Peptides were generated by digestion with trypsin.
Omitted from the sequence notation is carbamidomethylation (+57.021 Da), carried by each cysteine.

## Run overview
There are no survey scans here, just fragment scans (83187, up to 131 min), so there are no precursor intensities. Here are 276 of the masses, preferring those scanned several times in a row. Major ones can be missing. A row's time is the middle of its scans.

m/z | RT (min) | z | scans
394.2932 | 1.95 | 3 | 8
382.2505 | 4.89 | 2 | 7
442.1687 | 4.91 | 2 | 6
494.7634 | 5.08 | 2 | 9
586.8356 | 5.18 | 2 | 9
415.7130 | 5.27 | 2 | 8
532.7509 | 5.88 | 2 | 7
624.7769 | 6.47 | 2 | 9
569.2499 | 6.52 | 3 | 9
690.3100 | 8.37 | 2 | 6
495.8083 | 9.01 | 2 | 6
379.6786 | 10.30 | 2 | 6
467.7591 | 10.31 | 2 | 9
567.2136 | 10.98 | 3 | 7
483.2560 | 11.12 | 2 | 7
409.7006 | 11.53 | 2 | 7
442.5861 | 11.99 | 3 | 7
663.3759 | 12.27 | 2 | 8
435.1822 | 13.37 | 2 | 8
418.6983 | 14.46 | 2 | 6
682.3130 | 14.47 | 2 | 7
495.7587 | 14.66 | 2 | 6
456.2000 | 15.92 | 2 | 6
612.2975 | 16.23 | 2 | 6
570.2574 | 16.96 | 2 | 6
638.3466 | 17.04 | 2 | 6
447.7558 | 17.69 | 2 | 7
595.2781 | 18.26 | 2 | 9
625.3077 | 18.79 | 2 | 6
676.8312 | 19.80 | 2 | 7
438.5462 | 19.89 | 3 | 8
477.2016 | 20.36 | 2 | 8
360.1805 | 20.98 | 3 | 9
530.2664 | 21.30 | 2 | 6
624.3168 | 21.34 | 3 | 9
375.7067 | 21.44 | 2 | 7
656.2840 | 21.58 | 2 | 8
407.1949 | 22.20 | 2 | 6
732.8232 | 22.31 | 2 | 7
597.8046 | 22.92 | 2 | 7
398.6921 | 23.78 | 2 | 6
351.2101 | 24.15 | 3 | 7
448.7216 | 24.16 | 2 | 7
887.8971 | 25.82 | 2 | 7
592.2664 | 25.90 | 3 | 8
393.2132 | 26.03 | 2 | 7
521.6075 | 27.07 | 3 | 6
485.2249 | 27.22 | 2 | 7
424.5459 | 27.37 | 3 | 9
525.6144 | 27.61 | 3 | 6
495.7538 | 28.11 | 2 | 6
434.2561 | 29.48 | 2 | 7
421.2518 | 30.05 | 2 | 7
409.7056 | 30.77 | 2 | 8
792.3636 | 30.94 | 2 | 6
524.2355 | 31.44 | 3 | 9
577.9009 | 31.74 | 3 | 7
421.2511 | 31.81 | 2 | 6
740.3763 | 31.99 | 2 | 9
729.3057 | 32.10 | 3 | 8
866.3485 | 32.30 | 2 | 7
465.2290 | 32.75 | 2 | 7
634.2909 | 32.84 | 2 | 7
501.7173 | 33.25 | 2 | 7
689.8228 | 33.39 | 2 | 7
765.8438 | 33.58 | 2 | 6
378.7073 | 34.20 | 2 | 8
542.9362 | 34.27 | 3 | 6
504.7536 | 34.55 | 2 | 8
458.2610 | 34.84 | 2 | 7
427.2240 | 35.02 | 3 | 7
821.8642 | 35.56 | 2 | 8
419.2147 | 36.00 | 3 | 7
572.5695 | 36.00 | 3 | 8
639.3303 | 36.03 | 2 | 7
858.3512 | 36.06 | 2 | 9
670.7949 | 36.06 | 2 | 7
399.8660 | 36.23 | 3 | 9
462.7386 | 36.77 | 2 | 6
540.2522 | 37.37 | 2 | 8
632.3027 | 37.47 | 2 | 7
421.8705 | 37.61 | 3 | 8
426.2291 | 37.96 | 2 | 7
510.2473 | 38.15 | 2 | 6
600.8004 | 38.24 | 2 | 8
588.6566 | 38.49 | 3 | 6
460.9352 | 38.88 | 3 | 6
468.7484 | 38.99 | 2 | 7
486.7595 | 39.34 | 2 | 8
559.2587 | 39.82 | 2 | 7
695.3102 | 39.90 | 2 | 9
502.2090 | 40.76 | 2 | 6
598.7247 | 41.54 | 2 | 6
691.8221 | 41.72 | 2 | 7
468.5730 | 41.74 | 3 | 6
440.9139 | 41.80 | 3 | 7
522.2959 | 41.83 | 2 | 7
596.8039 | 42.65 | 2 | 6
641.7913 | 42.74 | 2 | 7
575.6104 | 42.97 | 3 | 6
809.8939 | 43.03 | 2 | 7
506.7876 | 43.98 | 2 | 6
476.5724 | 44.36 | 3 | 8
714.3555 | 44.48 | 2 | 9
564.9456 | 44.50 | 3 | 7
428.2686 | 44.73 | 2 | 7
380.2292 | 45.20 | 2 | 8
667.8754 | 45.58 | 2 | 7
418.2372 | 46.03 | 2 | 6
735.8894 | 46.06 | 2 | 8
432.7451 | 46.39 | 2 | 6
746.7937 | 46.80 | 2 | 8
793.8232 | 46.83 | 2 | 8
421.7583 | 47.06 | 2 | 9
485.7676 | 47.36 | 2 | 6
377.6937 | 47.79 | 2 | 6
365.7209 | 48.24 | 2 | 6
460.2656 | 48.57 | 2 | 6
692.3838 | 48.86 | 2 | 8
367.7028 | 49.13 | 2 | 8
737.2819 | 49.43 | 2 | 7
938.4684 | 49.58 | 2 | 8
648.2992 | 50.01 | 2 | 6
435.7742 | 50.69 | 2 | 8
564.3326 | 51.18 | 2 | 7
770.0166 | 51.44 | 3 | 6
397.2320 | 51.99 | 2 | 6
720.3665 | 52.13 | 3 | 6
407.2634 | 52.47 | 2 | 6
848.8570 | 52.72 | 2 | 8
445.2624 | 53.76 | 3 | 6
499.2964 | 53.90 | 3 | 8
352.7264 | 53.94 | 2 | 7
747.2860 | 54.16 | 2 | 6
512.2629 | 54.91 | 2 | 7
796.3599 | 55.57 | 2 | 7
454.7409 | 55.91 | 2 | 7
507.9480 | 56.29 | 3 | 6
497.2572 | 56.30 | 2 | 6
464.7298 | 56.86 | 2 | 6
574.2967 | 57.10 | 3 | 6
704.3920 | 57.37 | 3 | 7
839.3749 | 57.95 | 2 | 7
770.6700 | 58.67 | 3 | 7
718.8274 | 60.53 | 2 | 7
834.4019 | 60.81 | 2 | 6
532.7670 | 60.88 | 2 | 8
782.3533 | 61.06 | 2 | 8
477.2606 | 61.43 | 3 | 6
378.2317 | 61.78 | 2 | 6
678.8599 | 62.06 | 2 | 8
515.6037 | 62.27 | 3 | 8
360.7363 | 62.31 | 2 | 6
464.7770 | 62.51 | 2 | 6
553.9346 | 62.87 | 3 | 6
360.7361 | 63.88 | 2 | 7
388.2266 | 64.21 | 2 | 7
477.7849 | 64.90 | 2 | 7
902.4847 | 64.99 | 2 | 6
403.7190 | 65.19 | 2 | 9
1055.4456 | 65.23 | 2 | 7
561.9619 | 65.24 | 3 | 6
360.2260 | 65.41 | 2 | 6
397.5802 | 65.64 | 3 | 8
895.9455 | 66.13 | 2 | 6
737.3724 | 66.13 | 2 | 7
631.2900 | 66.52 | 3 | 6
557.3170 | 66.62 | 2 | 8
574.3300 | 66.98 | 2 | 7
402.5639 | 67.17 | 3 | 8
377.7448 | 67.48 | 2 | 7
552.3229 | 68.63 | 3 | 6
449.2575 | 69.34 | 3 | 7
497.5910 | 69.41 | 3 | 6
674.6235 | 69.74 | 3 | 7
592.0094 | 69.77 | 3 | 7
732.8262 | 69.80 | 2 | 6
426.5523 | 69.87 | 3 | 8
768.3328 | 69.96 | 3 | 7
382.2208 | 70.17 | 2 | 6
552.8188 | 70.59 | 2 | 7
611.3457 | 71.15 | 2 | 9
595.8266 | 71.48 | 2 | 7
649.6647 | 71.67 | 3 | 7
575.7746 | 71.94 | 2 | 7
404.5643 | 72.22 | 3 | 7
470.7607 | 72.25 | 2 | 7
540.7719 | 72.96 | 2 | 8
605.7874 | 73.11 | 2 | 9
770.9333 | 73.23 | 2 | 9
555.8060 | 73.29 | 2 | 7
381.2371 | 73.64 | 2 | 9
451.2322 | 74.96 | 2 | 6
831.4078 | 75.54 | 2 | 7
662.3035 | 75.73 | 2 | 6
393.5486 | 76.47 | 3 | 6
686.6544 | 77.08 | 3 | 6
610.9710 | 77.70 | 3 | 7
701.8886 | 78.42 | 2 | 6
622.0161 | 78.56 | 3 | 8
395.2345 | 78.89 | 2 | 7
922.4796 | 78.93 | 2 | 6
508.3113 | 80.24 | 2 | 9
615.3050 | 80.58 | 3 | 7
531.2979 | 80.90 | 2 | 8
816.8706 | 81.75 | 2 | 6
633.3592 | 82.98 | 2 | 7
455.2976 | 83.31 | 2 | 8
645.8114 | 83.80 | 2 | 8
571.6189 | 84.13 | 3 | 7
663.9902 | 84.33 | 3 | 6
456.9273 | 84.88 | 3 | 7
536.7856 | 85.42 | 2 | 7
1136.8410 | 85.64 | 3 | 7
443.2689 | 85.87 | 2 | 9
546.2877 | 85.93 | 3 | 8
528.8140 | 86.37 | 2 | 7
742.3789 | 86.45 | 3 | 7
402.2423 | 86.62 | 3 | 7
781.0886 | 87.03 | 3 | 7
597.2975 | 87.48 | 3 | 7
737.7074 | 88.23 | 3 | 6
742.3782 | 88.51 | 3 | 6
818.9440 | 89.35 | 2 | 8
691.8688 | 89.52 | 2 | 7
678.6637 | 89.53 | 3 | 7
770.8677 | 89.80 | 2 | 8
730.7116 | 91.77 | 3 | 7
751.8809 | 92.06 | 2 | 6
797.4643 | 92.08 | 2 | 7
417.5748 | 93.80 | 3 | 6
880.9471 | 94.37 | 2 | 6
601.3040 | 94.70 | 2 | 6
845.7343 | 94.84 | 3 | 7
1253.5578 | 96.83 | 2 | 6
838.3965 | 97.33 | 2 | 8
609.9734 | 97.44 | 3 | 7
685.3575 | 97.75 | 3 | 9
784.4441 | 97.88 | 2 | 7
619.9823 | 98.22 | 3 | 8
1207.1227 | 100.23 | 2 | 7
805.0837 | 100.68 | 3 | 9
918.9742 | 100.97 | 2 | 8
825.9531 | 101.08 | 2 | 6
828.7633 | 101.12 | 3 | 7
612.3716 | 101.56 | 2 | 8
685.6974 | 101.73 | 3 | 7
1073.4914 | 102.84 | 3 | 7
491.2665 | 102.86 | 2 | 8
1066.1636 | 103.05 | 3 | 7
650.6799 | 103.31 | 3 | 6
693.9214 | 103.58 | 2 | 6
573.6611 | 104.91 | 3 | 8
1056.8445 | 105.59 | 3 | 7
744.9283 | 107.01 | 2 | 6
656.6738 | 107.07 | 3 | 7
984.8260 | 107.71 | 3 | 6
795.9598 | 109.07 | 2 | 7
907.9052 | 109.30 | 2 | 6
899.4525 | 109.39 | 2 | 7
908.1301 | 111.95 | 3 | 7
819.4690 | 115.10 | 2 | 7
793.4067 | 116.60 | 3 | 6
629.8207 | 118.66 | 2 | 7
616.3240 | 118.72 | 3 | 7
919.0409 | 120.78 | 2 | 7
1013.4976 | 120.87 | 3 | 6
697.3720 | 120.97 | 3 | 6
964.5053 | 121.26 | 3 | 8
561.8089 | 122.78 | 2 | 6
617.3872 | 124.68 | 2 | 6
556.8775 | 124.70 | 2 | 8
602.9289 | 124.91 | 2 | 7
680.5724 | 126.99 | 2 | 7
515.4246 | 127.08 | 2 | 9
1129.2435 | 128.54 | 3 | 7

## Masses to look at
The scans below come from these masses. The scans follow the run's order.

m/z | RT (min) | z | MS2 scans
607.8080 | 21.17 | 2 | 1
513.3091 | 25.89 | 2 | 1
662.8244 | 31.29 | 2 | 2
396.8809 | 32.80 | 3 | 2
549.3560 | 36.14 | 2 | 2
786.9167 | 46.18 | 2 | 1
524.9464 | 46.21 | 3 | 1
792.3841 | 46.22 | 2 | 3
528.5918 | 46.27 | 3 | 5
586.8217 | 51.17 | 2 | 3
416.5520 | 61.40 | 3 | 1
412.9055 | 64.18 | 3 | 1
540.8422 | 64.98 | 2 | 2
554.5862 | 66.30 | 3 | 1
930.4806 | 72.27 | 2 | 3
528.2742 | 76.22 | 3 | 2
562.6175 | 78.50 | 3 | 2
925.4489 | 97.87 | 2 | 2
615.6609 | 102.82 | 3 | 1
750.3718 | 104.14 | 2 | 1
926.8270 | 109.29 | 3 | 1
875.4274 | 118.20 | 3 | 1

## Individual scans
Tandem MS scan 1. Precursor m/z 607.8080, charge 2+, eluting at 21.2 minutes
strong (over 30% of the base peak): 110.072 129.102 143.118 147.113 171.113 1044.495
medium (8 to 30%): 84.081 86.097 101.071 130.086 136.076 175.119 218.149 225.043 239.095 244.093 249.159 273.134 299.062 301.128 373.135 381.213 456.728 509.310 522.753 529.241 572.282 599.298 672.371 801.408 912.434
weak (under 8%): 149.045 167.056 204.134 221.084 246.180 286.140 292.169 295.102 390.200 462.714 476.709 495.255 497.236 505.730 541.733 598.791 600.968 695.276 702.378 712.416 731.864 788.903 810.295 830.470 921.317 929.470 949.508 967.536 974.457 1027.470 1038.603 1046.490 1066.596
Peptide: AVDQEYKYAK
Est. probability: 99%
Other possibilities: n/a
Peak annotations: y1 at 147.113, y2 at 218.149, y3 at 381.213, y4 at 509.310, y5 at 672.371, y6 at 801.408, y7 at 929.470, y8 at 1044.495, y8^2+ at 522.753, y9^2+ at 572.282, b2 at 171.113, b3 at 286.140, y1-H2O at 129.102, y1-NH3 at 130.086, y7-NH3^2+ at 456.728, y8-NH3 at 1027.470, a2 at 143.118, precursor-NH3^2+ at 599.298, internal-DQ at 244.093, internal-DQE at 373.135, immonium K-NH3 at 84.081, immonium Q at 101.071, immonium Y at 136.076

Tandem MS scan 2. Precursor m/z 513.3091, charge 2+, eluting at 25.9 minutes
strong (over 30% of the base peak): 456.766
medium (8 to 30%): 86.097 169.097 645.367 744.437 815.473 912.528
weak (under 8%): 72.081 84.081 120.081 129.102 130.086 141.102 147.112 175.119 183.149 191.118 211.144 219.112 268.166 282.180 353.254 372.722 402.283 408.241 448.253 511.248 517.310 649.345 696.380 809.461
Peptide: IPAVQDKVR
Est. probability: 99%
Other possibilities: n/a
Peak annotations: y1 at 175.119, y3 at 402.283, y4 at 517.310, y5 at 645.367, y6 at 744.437, y6^2+ at 372.722, y7 at 815.473, y7^2+ at 408.241, y8 at 912.528, y8^2+ at 456.766, b2 at 211.144, b3 at 282.180, y8-NH3^2+ at 448.253, a2 at 183.149, internal-PA-CO at 141.102, internal-PA at 169.097, internal-PAV at 268.166, internal-PAVQD at 511.248, immonium V at 72.081, immonium K-NH3 at 84.081, immonium L/I at 86.097

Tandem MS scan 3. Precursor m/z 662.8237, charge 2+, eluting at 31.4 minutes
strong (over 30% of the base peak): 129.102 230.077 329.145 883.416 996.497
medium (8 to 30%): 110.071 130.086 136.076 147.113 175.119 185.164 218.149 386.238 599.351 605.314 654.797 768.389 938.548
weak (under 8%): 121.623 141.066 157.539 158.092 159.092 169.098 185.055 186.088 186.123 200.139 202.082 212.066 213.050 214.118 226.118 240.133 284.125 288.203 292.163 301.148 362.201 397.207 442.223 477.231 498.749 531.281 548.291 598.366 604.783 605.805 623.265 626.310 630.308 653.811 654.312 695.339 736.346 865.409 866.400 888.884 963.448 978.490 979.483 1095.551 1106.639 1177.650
Peptide: DNVIDYKDTNK
Est. probability: 99%
Other possibilities: n/a
Peak annotations: y1 at 147.113, y3 at 362.201, y4 at 477.231, y5 at 605.314, y6 at 768.389, y7 at 883.416, y8 at 996.497, y8^2+ at 498.749, y9 at 1095.551, y9^2+ at 548.291, b2 at 230.077, b3 at 329.145, b4 at 442.223, b8 at 963.448, y1-H2O at 129.102, y1-NH3 at 130.086, y7-H2O at 865.409, y7-NH3 at 866.400, y8-H2O at 978.490, y8-NH3 at 979.483, b2-H2O at 212.066, b2-NH3 at 213.050, a2 at 202.082, a3 at 301.148, precursor-H2O^2+ at 653.811, precursor-NH3^2+ at 654.312, internal-NV-CO at 186.123, internal-NV at 214.118, internal-YK at 292.163, immonium Y at 136.076

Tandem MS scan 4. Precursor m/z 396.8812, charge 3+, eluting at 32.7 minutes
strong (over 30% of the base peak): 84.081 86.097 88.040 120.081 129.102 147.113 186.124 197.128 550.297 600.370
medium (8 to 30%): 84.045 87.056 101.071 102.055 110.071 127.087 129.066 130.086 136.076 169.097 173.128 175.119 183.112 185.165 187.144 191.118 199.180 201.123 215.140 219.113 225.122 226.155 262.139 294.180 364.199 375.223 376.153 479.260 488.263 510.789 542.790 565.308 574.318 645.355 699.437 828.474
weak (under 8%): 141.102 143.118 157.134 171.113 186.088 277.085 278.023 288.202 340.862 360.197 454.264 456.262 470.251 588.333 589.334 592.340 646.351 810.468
Peptide: NVM[+15.9949]EVPKLDK
Est. probability: 99%
Other possibilities: n/a
Peak annotations: y1 at 147.113, y2 at 262.139, y3 at 375.223, y5 at 600.370, y6 at 699.437, y7 at 828.474, y8^2+ at 488.263, y1-H2O at 129.102, y1-NH3 at 130.086, y7-H2O at 810.468, y8-CH4SO^2+ at 456.262, y8-H2O^2+ at 479.260, a1 at 87.056, a2 at 186.124, internal-VM[+15.9949]E at 376.153, internal-EVPK at 454.264, immonium E-H2O at 84.045, immonium K-NH3 at 84.081, immonium L/I at 86.097, immonium D at 88.040, immonium E at 102.055

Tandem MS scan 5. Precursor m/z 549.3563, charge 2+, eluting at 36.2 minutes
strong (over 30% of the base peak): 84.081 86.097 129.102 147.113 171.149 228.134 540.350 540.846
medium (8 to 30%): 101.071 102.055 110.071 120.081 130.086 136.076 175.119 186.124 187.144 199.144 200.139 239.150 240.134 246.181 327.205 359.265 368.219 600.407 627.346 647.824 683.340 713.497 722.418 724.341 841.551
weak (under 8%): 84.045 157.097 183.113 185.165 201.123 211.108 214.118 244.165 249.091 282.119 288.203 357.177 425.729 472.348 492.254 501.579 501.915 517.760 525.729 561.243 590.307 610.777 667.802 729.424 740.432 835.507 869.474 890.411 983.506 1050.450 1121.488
Peptide: QKQLQIIVK
Est. probability: 99%
Other possibilities: n/a
Peak annotations: y1 at 147.113, y2 at 246.181, y3 at 359.265, y4 at 472.348, y5 at 600.407, y6 at 713.497, y7 at 841.551, y1-H2O at 129.102, y1-NH3 at 130.086, b2-H2O at 239.150, b2-NH3 at 240.134, b6-NH3 at 722.418, b7-NH3 at 835.507, a1 at 101.071, precursor-H2O^2+ at 540.350, precursor-NH3^2+ at 540.846, immonium Q-NH3 at 84.045, immonium K-NH3 at 84.081, immonium L/I at 86.097

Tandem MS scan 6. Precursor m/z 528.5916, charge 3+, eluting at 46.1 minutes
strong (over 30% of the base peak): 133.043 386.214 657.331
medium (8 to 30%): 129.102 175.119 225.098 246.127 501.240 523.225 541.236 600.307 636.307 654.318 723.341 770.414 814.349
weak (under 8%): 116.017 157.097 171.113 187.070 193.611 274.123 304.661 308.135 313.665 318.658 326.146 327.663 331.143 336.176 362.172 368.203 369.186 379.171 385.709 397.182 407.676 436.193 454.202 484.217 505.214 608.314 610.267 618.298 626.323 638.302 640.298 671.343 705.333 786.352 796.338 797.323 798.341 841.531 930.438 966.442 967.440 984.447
Peptide: SHTAGSLCIGVDPNR
Est. probability: 99%
Other possibilities: n/a
Peak annotations: y1 at 175.119, y3 at 386.214, y3^2+ at 193.611, y4 at 501.240, y5 at 600.307, y6 at 657.331, y7 at 770.414, y7^2+ at 385.709, y8 at 930.438, b2 at 225.098, b3 at 326.146, b4 at 397.182, b5 at 454.202, b6 at 541.236, b7 at 654.318, b7^2+ at 327.663, b8 at 814.349, b8^2+ at 407.676, b10 at 984.447, b14^2+ at 705.333, y3-H2O at 368.203, y3-NH3 at 369.186, y4-NH3 at 484.217, y6-NH3 at 640.298, b3-H2O at 308.135, b4-H2O at 379.171, b5-H2O at 436.193, b6-H2O at 523.225, b7-H2O at 636.307, b7-H2O^2+ at 318.658, b8-H2O at 796.338, b10-H2O at 966.442, a7 at 626.323, a8 at 786.352, internal-GV-CO at 129.102, internal-GV at 157.097, internal-IG at 171.113, internal-LC-CO at 246.127, internal-LC at 274.123, internal-CIG at 331.143, immonium C(cam) at 133.043, b10-H2O isotope at 967.440

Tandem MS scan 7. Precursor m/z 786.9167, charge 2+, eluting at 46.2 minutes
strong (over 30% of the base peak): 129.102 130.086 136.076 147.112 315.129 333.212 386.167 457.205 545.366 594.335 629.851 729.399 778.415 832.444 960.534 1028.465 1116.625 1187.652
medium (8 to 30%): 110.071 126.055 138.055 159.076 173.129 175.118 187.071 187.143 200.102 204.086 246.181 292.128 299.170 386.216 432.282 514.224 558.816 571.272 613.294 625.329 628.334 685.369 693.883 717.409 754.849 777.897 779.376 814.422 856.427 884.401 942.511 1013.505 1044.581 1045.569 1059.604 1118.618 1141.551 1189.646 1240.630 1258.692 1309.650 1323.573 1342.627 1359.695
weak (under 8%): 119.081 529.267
Peptide: DAQAAGVKDGDIVSVK
Est. probability: 99%
Other possibilities: n/a
Peak annotations: y1 at 147.112, y2 at 246.181, y3 at 333.212, y4 at 432.282, y5 at 545.366, y7 at 717.409, y8 at 832.444, y9 at 960.534, y10 at 1059.604, y11 at 1116.625, y11^2+ at 558.816, y12 at 1187.652, y12^2+ at 594.335, y13 at 1258.692, y13^2+ at 629.851, y14^2+ at 693.883, y15^2+ at 729.399, b2 at 187.071, b3 at 315.129, b4 at 386.167, b5 at 457.205, b6 at 514.224, b7 at 613.294, b11 at 1028.465, b12 at 1141.551, b12^2+ at 571.272, b13 at 1240.630, y1-H2O at 129.102, y1-NH3 at 130.086, y8-H2O at 814.422, y14-NH3^2+ at 685.369, b14-H2O at 1309.650, a2 at 159.076, internal-AQ at 200.102, internal-AAGV at 299.170

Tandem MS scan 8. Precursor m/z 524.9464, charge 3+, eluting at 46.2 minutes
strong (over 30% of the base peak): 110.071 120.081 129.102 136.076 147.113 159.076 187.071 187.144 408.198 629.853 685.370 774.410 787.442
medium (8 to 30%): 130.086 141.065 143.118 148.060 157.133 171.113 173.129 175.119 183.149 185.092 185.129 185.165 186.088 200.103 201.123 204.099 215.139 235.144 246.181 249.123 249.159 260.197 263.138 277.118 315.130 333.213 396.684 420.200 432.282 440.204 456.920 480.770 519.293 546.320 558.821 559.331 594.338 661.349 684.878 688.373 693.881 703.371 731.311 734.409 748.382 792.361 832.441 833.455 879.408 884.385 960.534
The same neutral mass as scan 7, in a different charge state and at about the same time. Shared peaks include scan 7's y3, y4, y8, y9, y11^2+, y12^2+, y13^2+ and y14^2+.
Peptide: DAQAAGVKDGDIVSVK
Est. probability: 99%
Other possibilities: n/a
Peak annotations: y1 at 147.113, y2 at 246.181, y3 at 333.213, y4 at 432.282, y8 at 832.441, y9 at 960.534, y9^2+ at 480.770, y11^2+ at 558.821, y12^2+ at 594.338, y13^2+ at 629.853, y14^2+ at 693.881, b2 at 187.071, b3 at 315.130, y1-H2O at 129.102, y1-NH3 at 130.086, y14-H2O^2+ at 684.878, y14-NH3^2+ at 685.370, b9-NH3^2+ at 420.200, a2 at 159.076, internal-AAG at 200.103

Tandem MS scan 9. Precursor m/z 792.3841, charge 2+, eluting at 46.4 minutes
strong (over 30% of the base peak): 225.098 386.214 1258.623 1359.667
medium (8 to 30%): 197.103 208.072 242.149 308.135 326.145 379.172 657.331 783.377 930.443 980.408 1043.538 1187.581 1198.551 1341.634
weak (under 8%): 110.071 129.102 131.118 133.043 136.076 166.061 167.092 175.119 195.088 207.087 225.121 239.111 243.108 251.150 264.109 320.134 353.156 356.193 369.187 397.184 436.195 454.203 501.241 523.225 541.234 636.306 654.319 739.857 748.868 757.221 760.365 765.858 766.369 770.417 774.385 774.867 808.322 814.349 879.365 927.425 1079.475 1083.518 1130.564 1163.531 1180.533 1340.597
The same neutral mass as scan 6, in a different charge state and at about the same time. Recurring here: that scan's b7, b8, y1, y3, y4, y6, y7 and y8.
Peptide: SHTAGSLCIGVDPNR
Est. probability: 99%
Other possibilities: n/a
Peak annotations: y1 at 175.119, y3 at 386.214, y4 at 501.241, y6 at 657.331, y7 at 770.417, y8 at 930.443, y9 at 1043.538, y10 at 1130.564, y11 at 1187.581, y12 at 1258.623, y13 at 1359.667, y14^2+ at 748.868, b2 at 225.098, b3 at 326.145, b4 at 397.184, b5 at 454.203, b6 at 541.234, b7 at 654.319, b8 at 814.349, b9 at 927.425, b11 at 1083.518, b12 at 1198.551, y3-NH3 at 369.187, y14-H2O^2+ at 739.857, b2-H2O at 207.087, b3-H2O at 308.135, b4-H2O at 379.172, b5-H2O at 436.195, b6-H2O at 523.225, b7-H2O at 636.306, b12-H2O at 1180.533, a2 at 197.103, precursor-H2O^2+ at 783.377, internal-HT at 239.111, immonium H at 110.071, immonium C(cam) at 133.043
Probably co-isolated: IQNFVTACQNGDSK, charge 2, m/z 791.37; its peaks: b2 at 242.149, b3 at 356.193, y7 at 808.322, y8 at 879.365, y9 at 980.408, y10 at 1079.475, y12 at 1340.597

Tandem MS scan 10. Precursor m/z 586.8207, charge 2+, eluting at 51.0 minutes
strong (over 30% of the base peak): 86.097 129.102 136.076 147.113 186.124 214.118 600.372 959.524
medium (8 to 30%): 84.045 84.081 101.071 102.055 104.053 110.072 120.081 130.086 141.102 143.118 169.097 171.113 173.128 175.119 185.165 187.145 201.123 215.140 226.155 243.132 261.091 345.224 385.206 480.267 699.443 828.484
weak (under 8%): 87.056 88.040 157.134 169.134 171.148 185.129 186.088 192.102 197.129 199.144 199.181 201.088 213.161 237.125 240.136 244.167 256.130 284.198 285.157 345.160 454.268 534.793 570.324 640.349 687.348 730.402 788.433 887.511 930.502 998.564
Against scan 4, this peptide measures about 15.99 Da lighter. The peaks in common include scan 4's y1, y5, y6 and y7. Moved by the same mass, divided by the ion's charge: scan 4's y8^2+ to 480.267.
Peptide: NVMEVPKLDK
Est. probability: 99%
Other possibilities: n/a
Peak annotations: y1 at 147.113, y5 at 600.372, y6 at 699.443, y7 at 828.484, y8 at 959.524, y8^2+ at 480.267, b2 at 214.118, b3 at 345.160, y1-H2O at 129.102, y1-NH3 at 130.086, a1 at 87.056, a2 at 186.124, internal-VP-CO at 169.134, internal-VP at 197.129, internal-PK at 226.155, internal-ME at 261.091, internal-EVPK at 454.268, immonium E-H2O at 84.045, immonium K-NH3 at 84.081, immonium L/I at 86.097, immonium D at 88.040, immonium E at 102.055, immonium M at 104.053

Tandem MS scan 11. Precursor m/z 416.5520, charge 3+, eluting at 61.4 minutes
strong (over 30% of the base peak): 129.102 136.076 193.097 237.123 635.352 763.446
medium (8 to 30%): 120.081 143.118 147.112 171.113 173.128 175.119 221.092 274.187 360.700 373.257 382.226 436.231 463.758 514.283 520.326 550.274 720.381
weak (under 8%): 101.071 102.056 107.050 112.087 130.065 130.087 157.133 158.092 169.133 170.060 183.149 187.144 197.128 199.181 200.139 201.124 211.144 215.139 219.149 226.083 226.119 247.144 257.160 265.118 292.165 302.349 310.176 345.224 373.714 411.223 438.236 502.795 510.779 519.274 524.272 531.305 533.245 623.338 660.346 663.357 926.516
Peptide: GYTYKDFVVR
Est. probability: 99%
Other possibilities: n/a
Peak annotations: y1 at 175.119, y2 at 274.187, y3 at 373.257, y4 at 520.326, y5 at 635.352, y6 at 763.446, y6^2+ at 382.226, y7 at 926.516, y7^2+ at 463.758, y8^2+ at 514.283, b2 at 221.092, y1-NH3 at 158.092, y2-NH3 at 257.160, y6-NH3^2+ at 373.714, a2 at 193.097, internal-FV-CO at 219.149, internal-YT-CO at 237.123, internal-FV at 247.144, internal-YT at 265.118, internal-YK at 292.165, immonium R-NH3 at 112.087, immonium F at 120.081, immonium Y at 136.076

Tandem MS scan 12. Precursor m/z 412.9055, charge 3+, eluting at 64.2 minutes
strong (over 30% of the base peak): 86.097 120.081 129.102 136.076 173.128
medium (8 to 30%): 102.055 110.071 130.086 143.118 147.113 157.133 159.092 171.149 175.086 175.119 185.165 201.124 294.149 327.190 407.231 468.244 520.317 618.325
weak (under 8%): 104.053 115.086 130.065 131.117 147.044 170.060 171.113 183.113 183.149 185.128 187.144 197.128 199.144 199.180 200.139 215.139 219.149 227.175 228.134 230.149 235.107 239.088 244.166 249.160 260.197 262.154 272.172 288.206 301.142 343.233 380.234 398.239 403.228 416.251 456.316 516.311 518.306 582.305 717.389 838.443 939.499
Peptide: KLSSW[+15.9949]VLLM[+15.9949]K
Est. probability: 75%
Other possibilities: n/a
Peak annotations: y1 at 147.113, y2 at 294.149, y3 at 407.231, y4 at 520.317, b4 at 416.251, b5 at 618.325, b6 at 717.389, y1-H2O at 129.102, y1-NH3 at 130.086, y2-CH4SO at 230.149, y3-CH4SO at 343.233, y4-CH4SO at 456.316, b4-H2O at 398.239, immonium L/I at 86.097, immonium M at 104.053, immonium W at 159.092

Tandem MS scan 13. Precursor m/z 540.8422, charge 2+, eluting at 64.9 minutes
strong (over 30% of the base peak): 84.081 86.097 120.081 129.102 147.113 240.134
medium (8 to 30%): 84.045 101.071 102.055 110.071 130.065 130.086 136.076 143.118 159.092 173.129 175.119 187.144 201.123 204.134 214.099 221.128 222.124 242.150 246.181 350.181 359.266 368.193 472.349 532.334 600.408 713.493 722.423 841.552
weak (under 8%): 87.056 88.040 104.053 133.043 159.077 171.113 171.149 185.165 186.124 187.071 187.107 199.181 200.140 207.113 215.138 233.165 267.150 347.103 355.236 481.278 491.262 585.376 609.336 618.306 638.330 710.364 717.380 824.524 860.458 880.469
Against scan 5, this peptide measures about 17.03 Da lighter. Shared peaks include that scan's y1, y2, y3, y4, y5, y6 and y7.
Peptide: [-17.0265]-QKQLQIIVK
Est. probability: 99%
Other possibilities: n/a
Peak annotations: y1 at 147.113, y2 at 246.181, y3 at 359.266, y4 at 472.349, y5 at 600.408, y6 at 713.493, y7 at 841.552, b2 at 240.134, b3 at 368.193, b4 at 481.278, b5 at 609.336, b6 at 722.423, y1-H2O at 129.102, y1-NH3 at 130.086, y7-NH3 at 824.524, b2-H2O at 222.124, b3-H2O at 350.181, a1 at 84.045, precursor-NH3^2+ at 532.334, internal-QL at 242.150, internal-LQI at 355.236, immonium K-NH3 at 84.081, immonium L/I at 86.097, immonium Q at 101.071

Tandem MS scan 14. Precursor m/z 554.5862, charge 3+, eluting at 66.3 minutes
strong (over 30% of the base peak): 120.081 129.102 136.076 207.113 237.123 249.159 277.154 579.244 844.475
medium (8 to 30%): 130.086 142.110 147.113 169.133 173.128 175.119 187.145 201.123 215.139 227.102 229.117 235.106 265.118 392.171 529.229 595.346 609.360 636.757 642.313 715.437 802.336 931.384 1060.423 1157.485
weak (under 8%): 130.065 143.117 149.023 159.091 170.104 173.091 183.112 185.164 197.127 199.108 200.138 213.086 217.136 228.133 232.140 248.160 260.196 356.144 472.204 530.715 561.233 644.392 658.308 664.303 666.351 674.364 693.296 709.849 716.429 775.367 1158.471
Peptide: LYIDPEECIHCGR
Est. probability: 99%
Other possibilities: n/a
Peak annotations: y1 at 175.119, y2 at 232.140, y3 at 392.171, y4 at 529.229, y4^2+ at 265.118, y5 at 642.313, y6 at 802.336, y7 at 931.384, y8 at 1060.423, y8^2+ at 530.715, y9 at 1157.485, y9^2+ at 579.244, y10^2+ at 636.757, y11^2+ at 693.296, b2 at 277.154, a2 at 249.159, internal-PE-CO at 199.108, internal-ID-CO at 201.123, internal-DP at 213.086, internal-PE at 227.102, internal-ID at 229.117, internal-PEE at 356.144, immonium Y at 136.076

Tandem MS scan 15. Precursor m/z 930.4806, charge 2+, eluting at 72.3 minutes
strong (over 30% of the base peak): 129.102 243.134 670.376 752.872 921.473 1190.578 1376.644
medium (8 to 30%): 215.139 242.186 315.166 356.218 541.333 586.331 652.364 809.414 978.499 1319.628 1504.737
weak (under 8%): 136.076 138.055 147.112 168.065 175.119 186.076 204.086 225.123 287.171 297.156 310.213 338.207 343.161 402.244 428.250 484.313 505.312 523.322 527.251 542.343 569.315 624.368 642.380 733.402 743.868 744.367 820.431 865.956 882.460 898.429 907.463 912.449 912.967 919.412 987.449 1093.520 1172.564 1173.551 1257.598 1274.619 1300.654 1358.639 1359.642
Peptide: ELIKGEPDASSFPSGGLR
Est. probability: 99%
Other possibilities: n/a
Peak annotations: y1 at 175.119, y4 at 402.244, y6 at 586.331, y7 at 733.402, y8 at 820.431, y9 at 907.463, y10 at 978.499, y11 at 1093.520, y12 at 1190.578, y13 at 1319.628, y14 at 1376.644, y15 at 1504.737, y15^2+ at 752.872, y16^2+ at 809.414, y17^2+ at 865.956, b2 at 243.134, b3 at 356.218, b4 at 484.313, b5 at 541.333, b6 at 670.376, b8 at 882.460, b12 at 1274.619, y12-H2O at 1172.564, y12-NH3 at 1173.551, y14-H2O at 1358.639, y15-H2O^2+ at 743.868, b2-H2O at 225.123, b3-H2O at 338.207, b5-H2O at 523.322, b6-H2O at 652.364, b12-NH3 at 1257.598, a2 at 215.139, a6 at 642.380, precursor-H2O^2+ at 921.473, internal-IK at 242.186, internal-KGE-H2O at 297.156, internal-KGE at 315.166, internal-IKGE at 428.250

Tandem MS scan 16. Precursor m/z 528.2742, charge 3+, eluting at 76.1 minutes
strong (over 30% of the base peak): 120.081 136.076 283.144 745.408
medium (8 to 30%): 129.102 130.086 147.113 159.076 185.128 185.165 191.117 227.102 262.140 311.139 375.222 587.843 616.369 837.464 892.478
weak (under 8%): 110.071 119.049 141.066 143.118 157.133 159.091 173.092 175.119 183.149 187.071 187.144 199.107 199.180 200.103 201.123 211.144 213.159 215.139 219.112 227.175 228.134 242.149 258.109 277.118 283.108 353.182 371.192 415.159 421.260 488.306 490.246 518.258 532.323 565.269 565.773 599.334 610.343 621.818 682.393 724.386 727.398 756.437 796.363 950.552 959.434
Peptide: DAFDYLRDVILDK
Est. probability: 75%
Other possibilities: n/a
Peak annotations: y1 at 147.113, y2 at 262.140, y3 at 375.222, y4 at 488.306, b2 at 187.071, y1-H2O at 129.102, y1-NH3 at 130.086, a2 at 159.076, immonium F at 120.081, immonium Y at 136.076

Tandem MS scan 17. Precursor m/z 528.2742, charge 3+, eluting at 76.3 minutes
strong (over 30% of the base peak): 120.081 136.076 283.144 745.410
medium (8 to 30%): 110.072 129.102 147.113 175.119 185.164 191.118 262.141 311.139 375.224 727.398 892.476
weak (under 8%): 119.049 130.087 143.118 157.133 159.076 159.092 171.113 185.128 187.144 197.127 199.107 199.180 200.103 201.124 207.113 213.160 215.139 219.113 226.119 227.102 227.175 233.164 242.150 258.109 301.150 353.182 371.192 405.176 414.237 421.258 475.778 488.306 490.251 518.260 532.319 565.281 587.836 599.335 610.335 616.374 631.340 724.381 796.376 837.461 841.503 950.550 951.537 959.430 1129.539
Peptide: TIITEM[+15.9949]SKEGTLDK at M+1
Est. probability: 20%
Other possibilities: LPEIAVYSYHAYR at M+1 (prob. 15%)
More than one peptide fits the precursor and some of the fragments.
Peak annotations for the leading candidate: y1 at 147.113, y2 at 262.141, y3 at 375.224, b2 at 215.139, y1-H2O at 129.102, y1-NH3 at 130.087, b2-H2O at 197.127, a2 at 187.144

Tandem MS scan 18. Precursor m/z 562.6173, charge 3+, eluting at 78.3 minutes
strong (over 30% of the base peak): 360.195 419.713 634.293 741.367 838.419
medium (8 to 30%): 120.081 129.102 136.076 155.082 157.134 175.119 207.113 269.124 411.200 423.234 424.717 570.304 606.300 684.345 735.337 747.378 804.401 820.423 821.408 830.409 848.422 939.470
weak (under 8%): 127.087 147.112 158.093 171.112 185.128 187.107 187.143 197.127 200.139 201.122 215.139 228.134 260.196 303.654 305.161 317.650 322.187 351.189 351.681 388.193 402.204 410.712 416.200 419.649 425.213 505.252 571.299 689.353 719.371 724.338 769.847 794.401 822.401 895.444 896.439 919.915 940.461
Peptide: SFRNEITPGNFTFR
Est. probability: 99%
Other possibilities: n/a
Peak annotations: y1 at 175.119, y2 at 322.187, y3 at 423.234, y4 at 570.304, y5 at 684.345, y6 at 741.367, y7 at 838.419, y7^2+ at 419.713, y8 at 939.470, b4 at 505.252, b5 at 634.293, b5^2+ at 317.650, b6 at 747.378, b7 at 848.422, b7^2+ at 424.717, y1-NH3 at 158.093, y2-NH3 at 305.161, y6-NH3 at 724.338, y7-H2O^2+ at 410.712, y7-NH3^2+ at 411.200, b7-H2O at 830.409, b7-NH3^2+ at 416.200, a2 at 207.113, a5 at 606.300, internal-PG-CO at 127.087, internal-PG at 155.082, internal-IT-CO at 187.143, internal-IT-H2O at 197.127, internal-IT at 215.139, internal-PGN at 269.124, immonium F at 120.081

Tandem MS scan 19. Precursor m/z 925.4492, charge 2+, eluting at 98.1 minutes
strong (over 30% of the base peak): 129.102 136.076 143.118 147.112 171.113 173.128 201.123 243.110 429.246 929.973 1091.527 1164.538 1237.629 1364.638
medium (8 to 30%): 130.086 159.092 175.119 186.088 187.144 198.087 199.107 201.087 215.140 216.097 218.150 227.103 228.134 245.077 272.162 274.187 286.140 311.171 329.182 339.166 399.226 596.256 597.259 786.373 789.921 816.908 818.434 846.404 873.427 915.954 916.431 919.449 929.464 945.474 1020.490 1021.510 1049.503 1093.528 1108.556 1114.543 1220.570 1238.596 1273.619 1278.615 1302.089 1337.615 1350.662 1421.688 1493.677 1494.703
Peptide: TVAEN[+0.9840]LEAFDDLTPGQK at M+1
Est. probability: 90%
Other possibilities: n/a
Peak annotations: y1 at 147.112, y4 at 429.246, y8 at 873.427, y9 at 1020.490, y10 at 1091.527, y11 at 1220.570, b2 at 201.123, b3 at 272.162, y1-H2O at 129.102, y1-NH3 at 130.086, a2 at 173.128, precursor-H2O^2+ at 915.954, precursor-NH3^2+ at 916.431

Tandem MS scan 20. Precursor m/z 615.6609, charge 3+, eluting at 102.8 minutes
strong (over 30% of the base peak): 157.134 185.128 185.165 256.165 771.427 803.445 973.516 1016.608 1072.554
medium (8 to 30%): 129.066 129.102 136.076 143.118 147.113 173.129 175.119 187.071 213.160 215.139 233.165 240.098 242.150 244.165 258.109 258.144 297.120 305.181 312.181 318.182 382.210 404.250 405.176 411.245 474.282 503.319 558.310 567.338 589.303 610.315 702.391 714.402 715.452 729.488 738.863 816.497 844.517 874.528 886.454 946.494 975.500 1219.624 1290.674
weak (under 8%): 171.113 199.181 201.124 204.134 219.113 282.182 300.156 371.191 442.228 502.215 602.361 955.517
Peptide: IAALGEAFVSDGFGVVHR
Est. probability: 99%
Other possibilities: n/a
Peak annotations: y1 at 175.119, y2 at 312.181, y3 at 411.245, y5 at 567.338, y6 at 714.402, y7 at 771.427, y8 at 886.454, y10 at 1072.554, y11 at 1219.624, y11^2+ at 610.315, y14^2+ at 738.863, b2 at 185.128, b3 at 256.165, a2 at 157.134, internal-GEA-H2O at 240.098, internal-ALG at 242.150, internal-GEA at 258.109, internal-LGE at 300.156, internal-AFV at 318.182, internal-ALGE at 371.191, internal-GEAF at 405.176

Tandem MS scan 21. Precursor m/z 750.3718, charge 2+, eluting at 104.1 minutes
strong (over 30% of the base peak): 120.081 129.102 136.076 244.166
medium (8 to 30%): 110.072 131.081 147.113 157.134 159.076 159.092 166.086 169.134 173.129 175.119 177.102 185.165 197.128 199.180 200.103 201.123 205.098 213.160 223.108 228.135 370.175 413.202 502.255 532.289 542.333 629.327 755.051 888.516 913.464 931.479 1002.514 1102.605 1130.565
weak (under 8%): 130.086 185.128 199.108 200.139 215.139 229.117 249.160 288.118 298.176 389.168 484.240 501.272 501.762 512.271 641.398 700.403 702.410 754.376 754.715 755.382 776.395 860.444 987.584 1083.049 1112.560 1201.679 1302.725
Peptide: SAETLKETAAQFGF
Est. probability: 99%
Other possibilities: n/a
Peak annotations: y1 at 166.086, y2 at 223.108, y3 at 370.175, b2 at 159.076, b3 at 288.118, b4 at 389.168, b5 at 502.255, b8 at 860.444, b9 at 931.479, b10 at 1002.514, b10^2+ at 501.762, b11 at 1130.565, y2-H2O at 205.098, b5-H2O at 484.240, b9-H2O at 913.464, b11-H2O at 1112.560, a2 at 131.081, immonium F at 120.081

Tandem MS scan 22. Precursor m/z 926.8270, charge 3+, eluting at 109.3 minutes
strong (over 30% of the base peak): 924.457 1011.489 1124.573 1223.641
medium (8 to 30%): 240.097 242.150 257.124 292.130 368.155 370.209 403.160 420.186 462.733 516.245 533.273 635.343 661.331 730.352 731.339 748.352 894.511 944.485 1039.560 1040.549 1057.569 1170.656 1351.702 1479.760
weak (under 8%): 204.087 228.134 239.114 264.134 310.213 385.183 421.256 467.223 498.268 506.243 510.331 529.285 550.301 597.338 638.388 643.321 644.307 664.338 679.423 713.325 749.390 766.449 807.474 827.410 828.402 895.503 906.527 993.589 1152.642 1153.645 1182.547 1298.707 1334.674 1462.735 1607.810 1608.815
Peptide: NIHKDIIQFATSEQLTAHANSIAVR at M+1
Est. probability: 55%
Other possibilities: n/a
Peak annotations: y10 at 1039.560, y11 at 1152.642, b2 at 228.134, b13^2+ at 749.390, b12-NH3 at 1351.702, b13-H2O at 1479.760, b14-H2O at 1607.810, b14-NH3 at 1608.815, y11 isotope at 1153.645

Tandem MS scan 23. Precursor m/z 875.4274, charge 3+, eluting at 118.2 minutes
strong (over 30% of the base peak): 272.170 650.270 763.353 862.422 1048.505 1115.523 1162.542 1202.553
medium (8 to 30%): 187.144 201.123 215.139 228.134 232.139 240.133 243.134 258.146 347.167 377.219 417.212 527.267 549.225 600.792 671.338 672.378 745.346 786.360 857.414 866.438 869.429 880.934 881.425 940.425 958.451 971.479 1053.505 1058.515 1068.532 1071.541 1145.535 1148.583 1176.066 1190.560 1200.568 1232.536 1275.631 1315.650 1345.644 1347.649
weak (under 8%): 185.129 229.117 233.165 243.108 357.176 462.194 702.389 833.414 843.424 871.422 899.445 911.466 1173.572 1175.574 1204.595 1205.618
Peptide: ADQKDIDATLEFLNWVITSDDGR at M+2
Est. probability: 99%
Other possibilities: n/a
Peak annotations: y2 at 232.139, y3 at 347.167, y4 at 462.194, y5 at 549.225, y6 at 650.270, y7 at 763.353, y8 at 862.422, y9 at 1048.505, y10 at 1162.542, y11 at 1275.631, b6 at 671.338, b7 at 786.360, b8 at 857.414, b9 at 958.451, b10 at 1071.541, b11 at 1200.568, b11^2+ at 600.792, b12 at 1347.649, b15^2+ at 880.934, y7-H2O at 745.346, y10-NH3 at 1145.535, b9-H2O at 940.425, b10-H2O at 1053.505, b10-H2O^2+ at 527.267, internal-TL-CO at 187.144, internal-DI-CO at 201.123, internal-TL at 215.139, internal-LN at 228.134, internal-DI at 229.117, internal-LE at 243.134

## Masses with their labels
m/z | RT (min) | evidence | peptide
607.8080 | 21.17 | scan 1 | AVDQEYKYAK
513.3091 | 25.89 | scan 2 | IPAVQDKVR
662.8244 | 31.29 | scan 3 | DNVIDYKDTNK
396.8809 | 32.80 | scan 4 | NVM[+15.9949]EVPKLDK
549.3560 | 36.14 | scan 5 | QKQLQIIVK
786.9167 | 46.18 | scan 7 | DAQAAGVKDGDIVSVK
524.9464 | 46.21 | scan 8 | DAQAAGVKDGDIVSVK
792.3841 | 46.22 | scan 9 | SHTAGSLCIGVDPNR
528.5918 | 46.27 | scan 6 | SHTAGSLCIGVDPNR
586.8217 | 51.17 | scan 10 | NVMEVPKLDK
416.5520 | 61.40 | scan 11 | GYTYKDFVVR
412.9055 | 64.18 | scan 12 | KLSSW[+15.9949]VLLM[+15.9949]K (uncertain)
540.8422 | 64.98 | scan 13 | [-17.0265]-QKQLQIIVK
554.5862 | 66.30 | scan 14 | LYIDPEECIHCGR
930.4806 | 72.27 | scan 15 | ELIKGEPDASSFPSGGLR
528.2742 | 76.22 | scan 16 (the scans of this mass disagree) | DAFDYLRDVILDK (uncertain)
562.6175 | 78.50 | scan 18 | SFRNEITPGNFTFR
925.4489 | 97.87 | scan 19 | TVAEN[+0.9840]LEAFDDLTPGQK at M+1
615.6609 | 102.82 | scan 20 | IAALGEAFVSDGFGVVHR
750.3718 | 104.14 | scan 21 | SAETLKETAAQFGF
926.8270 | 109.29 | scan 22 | NIHKDIIQFATSEQLTAHANSIAVR at M+1 (uncertain)
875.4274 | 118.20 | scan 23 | ADQKDIDATLEFLNWVITSDDGR at M+2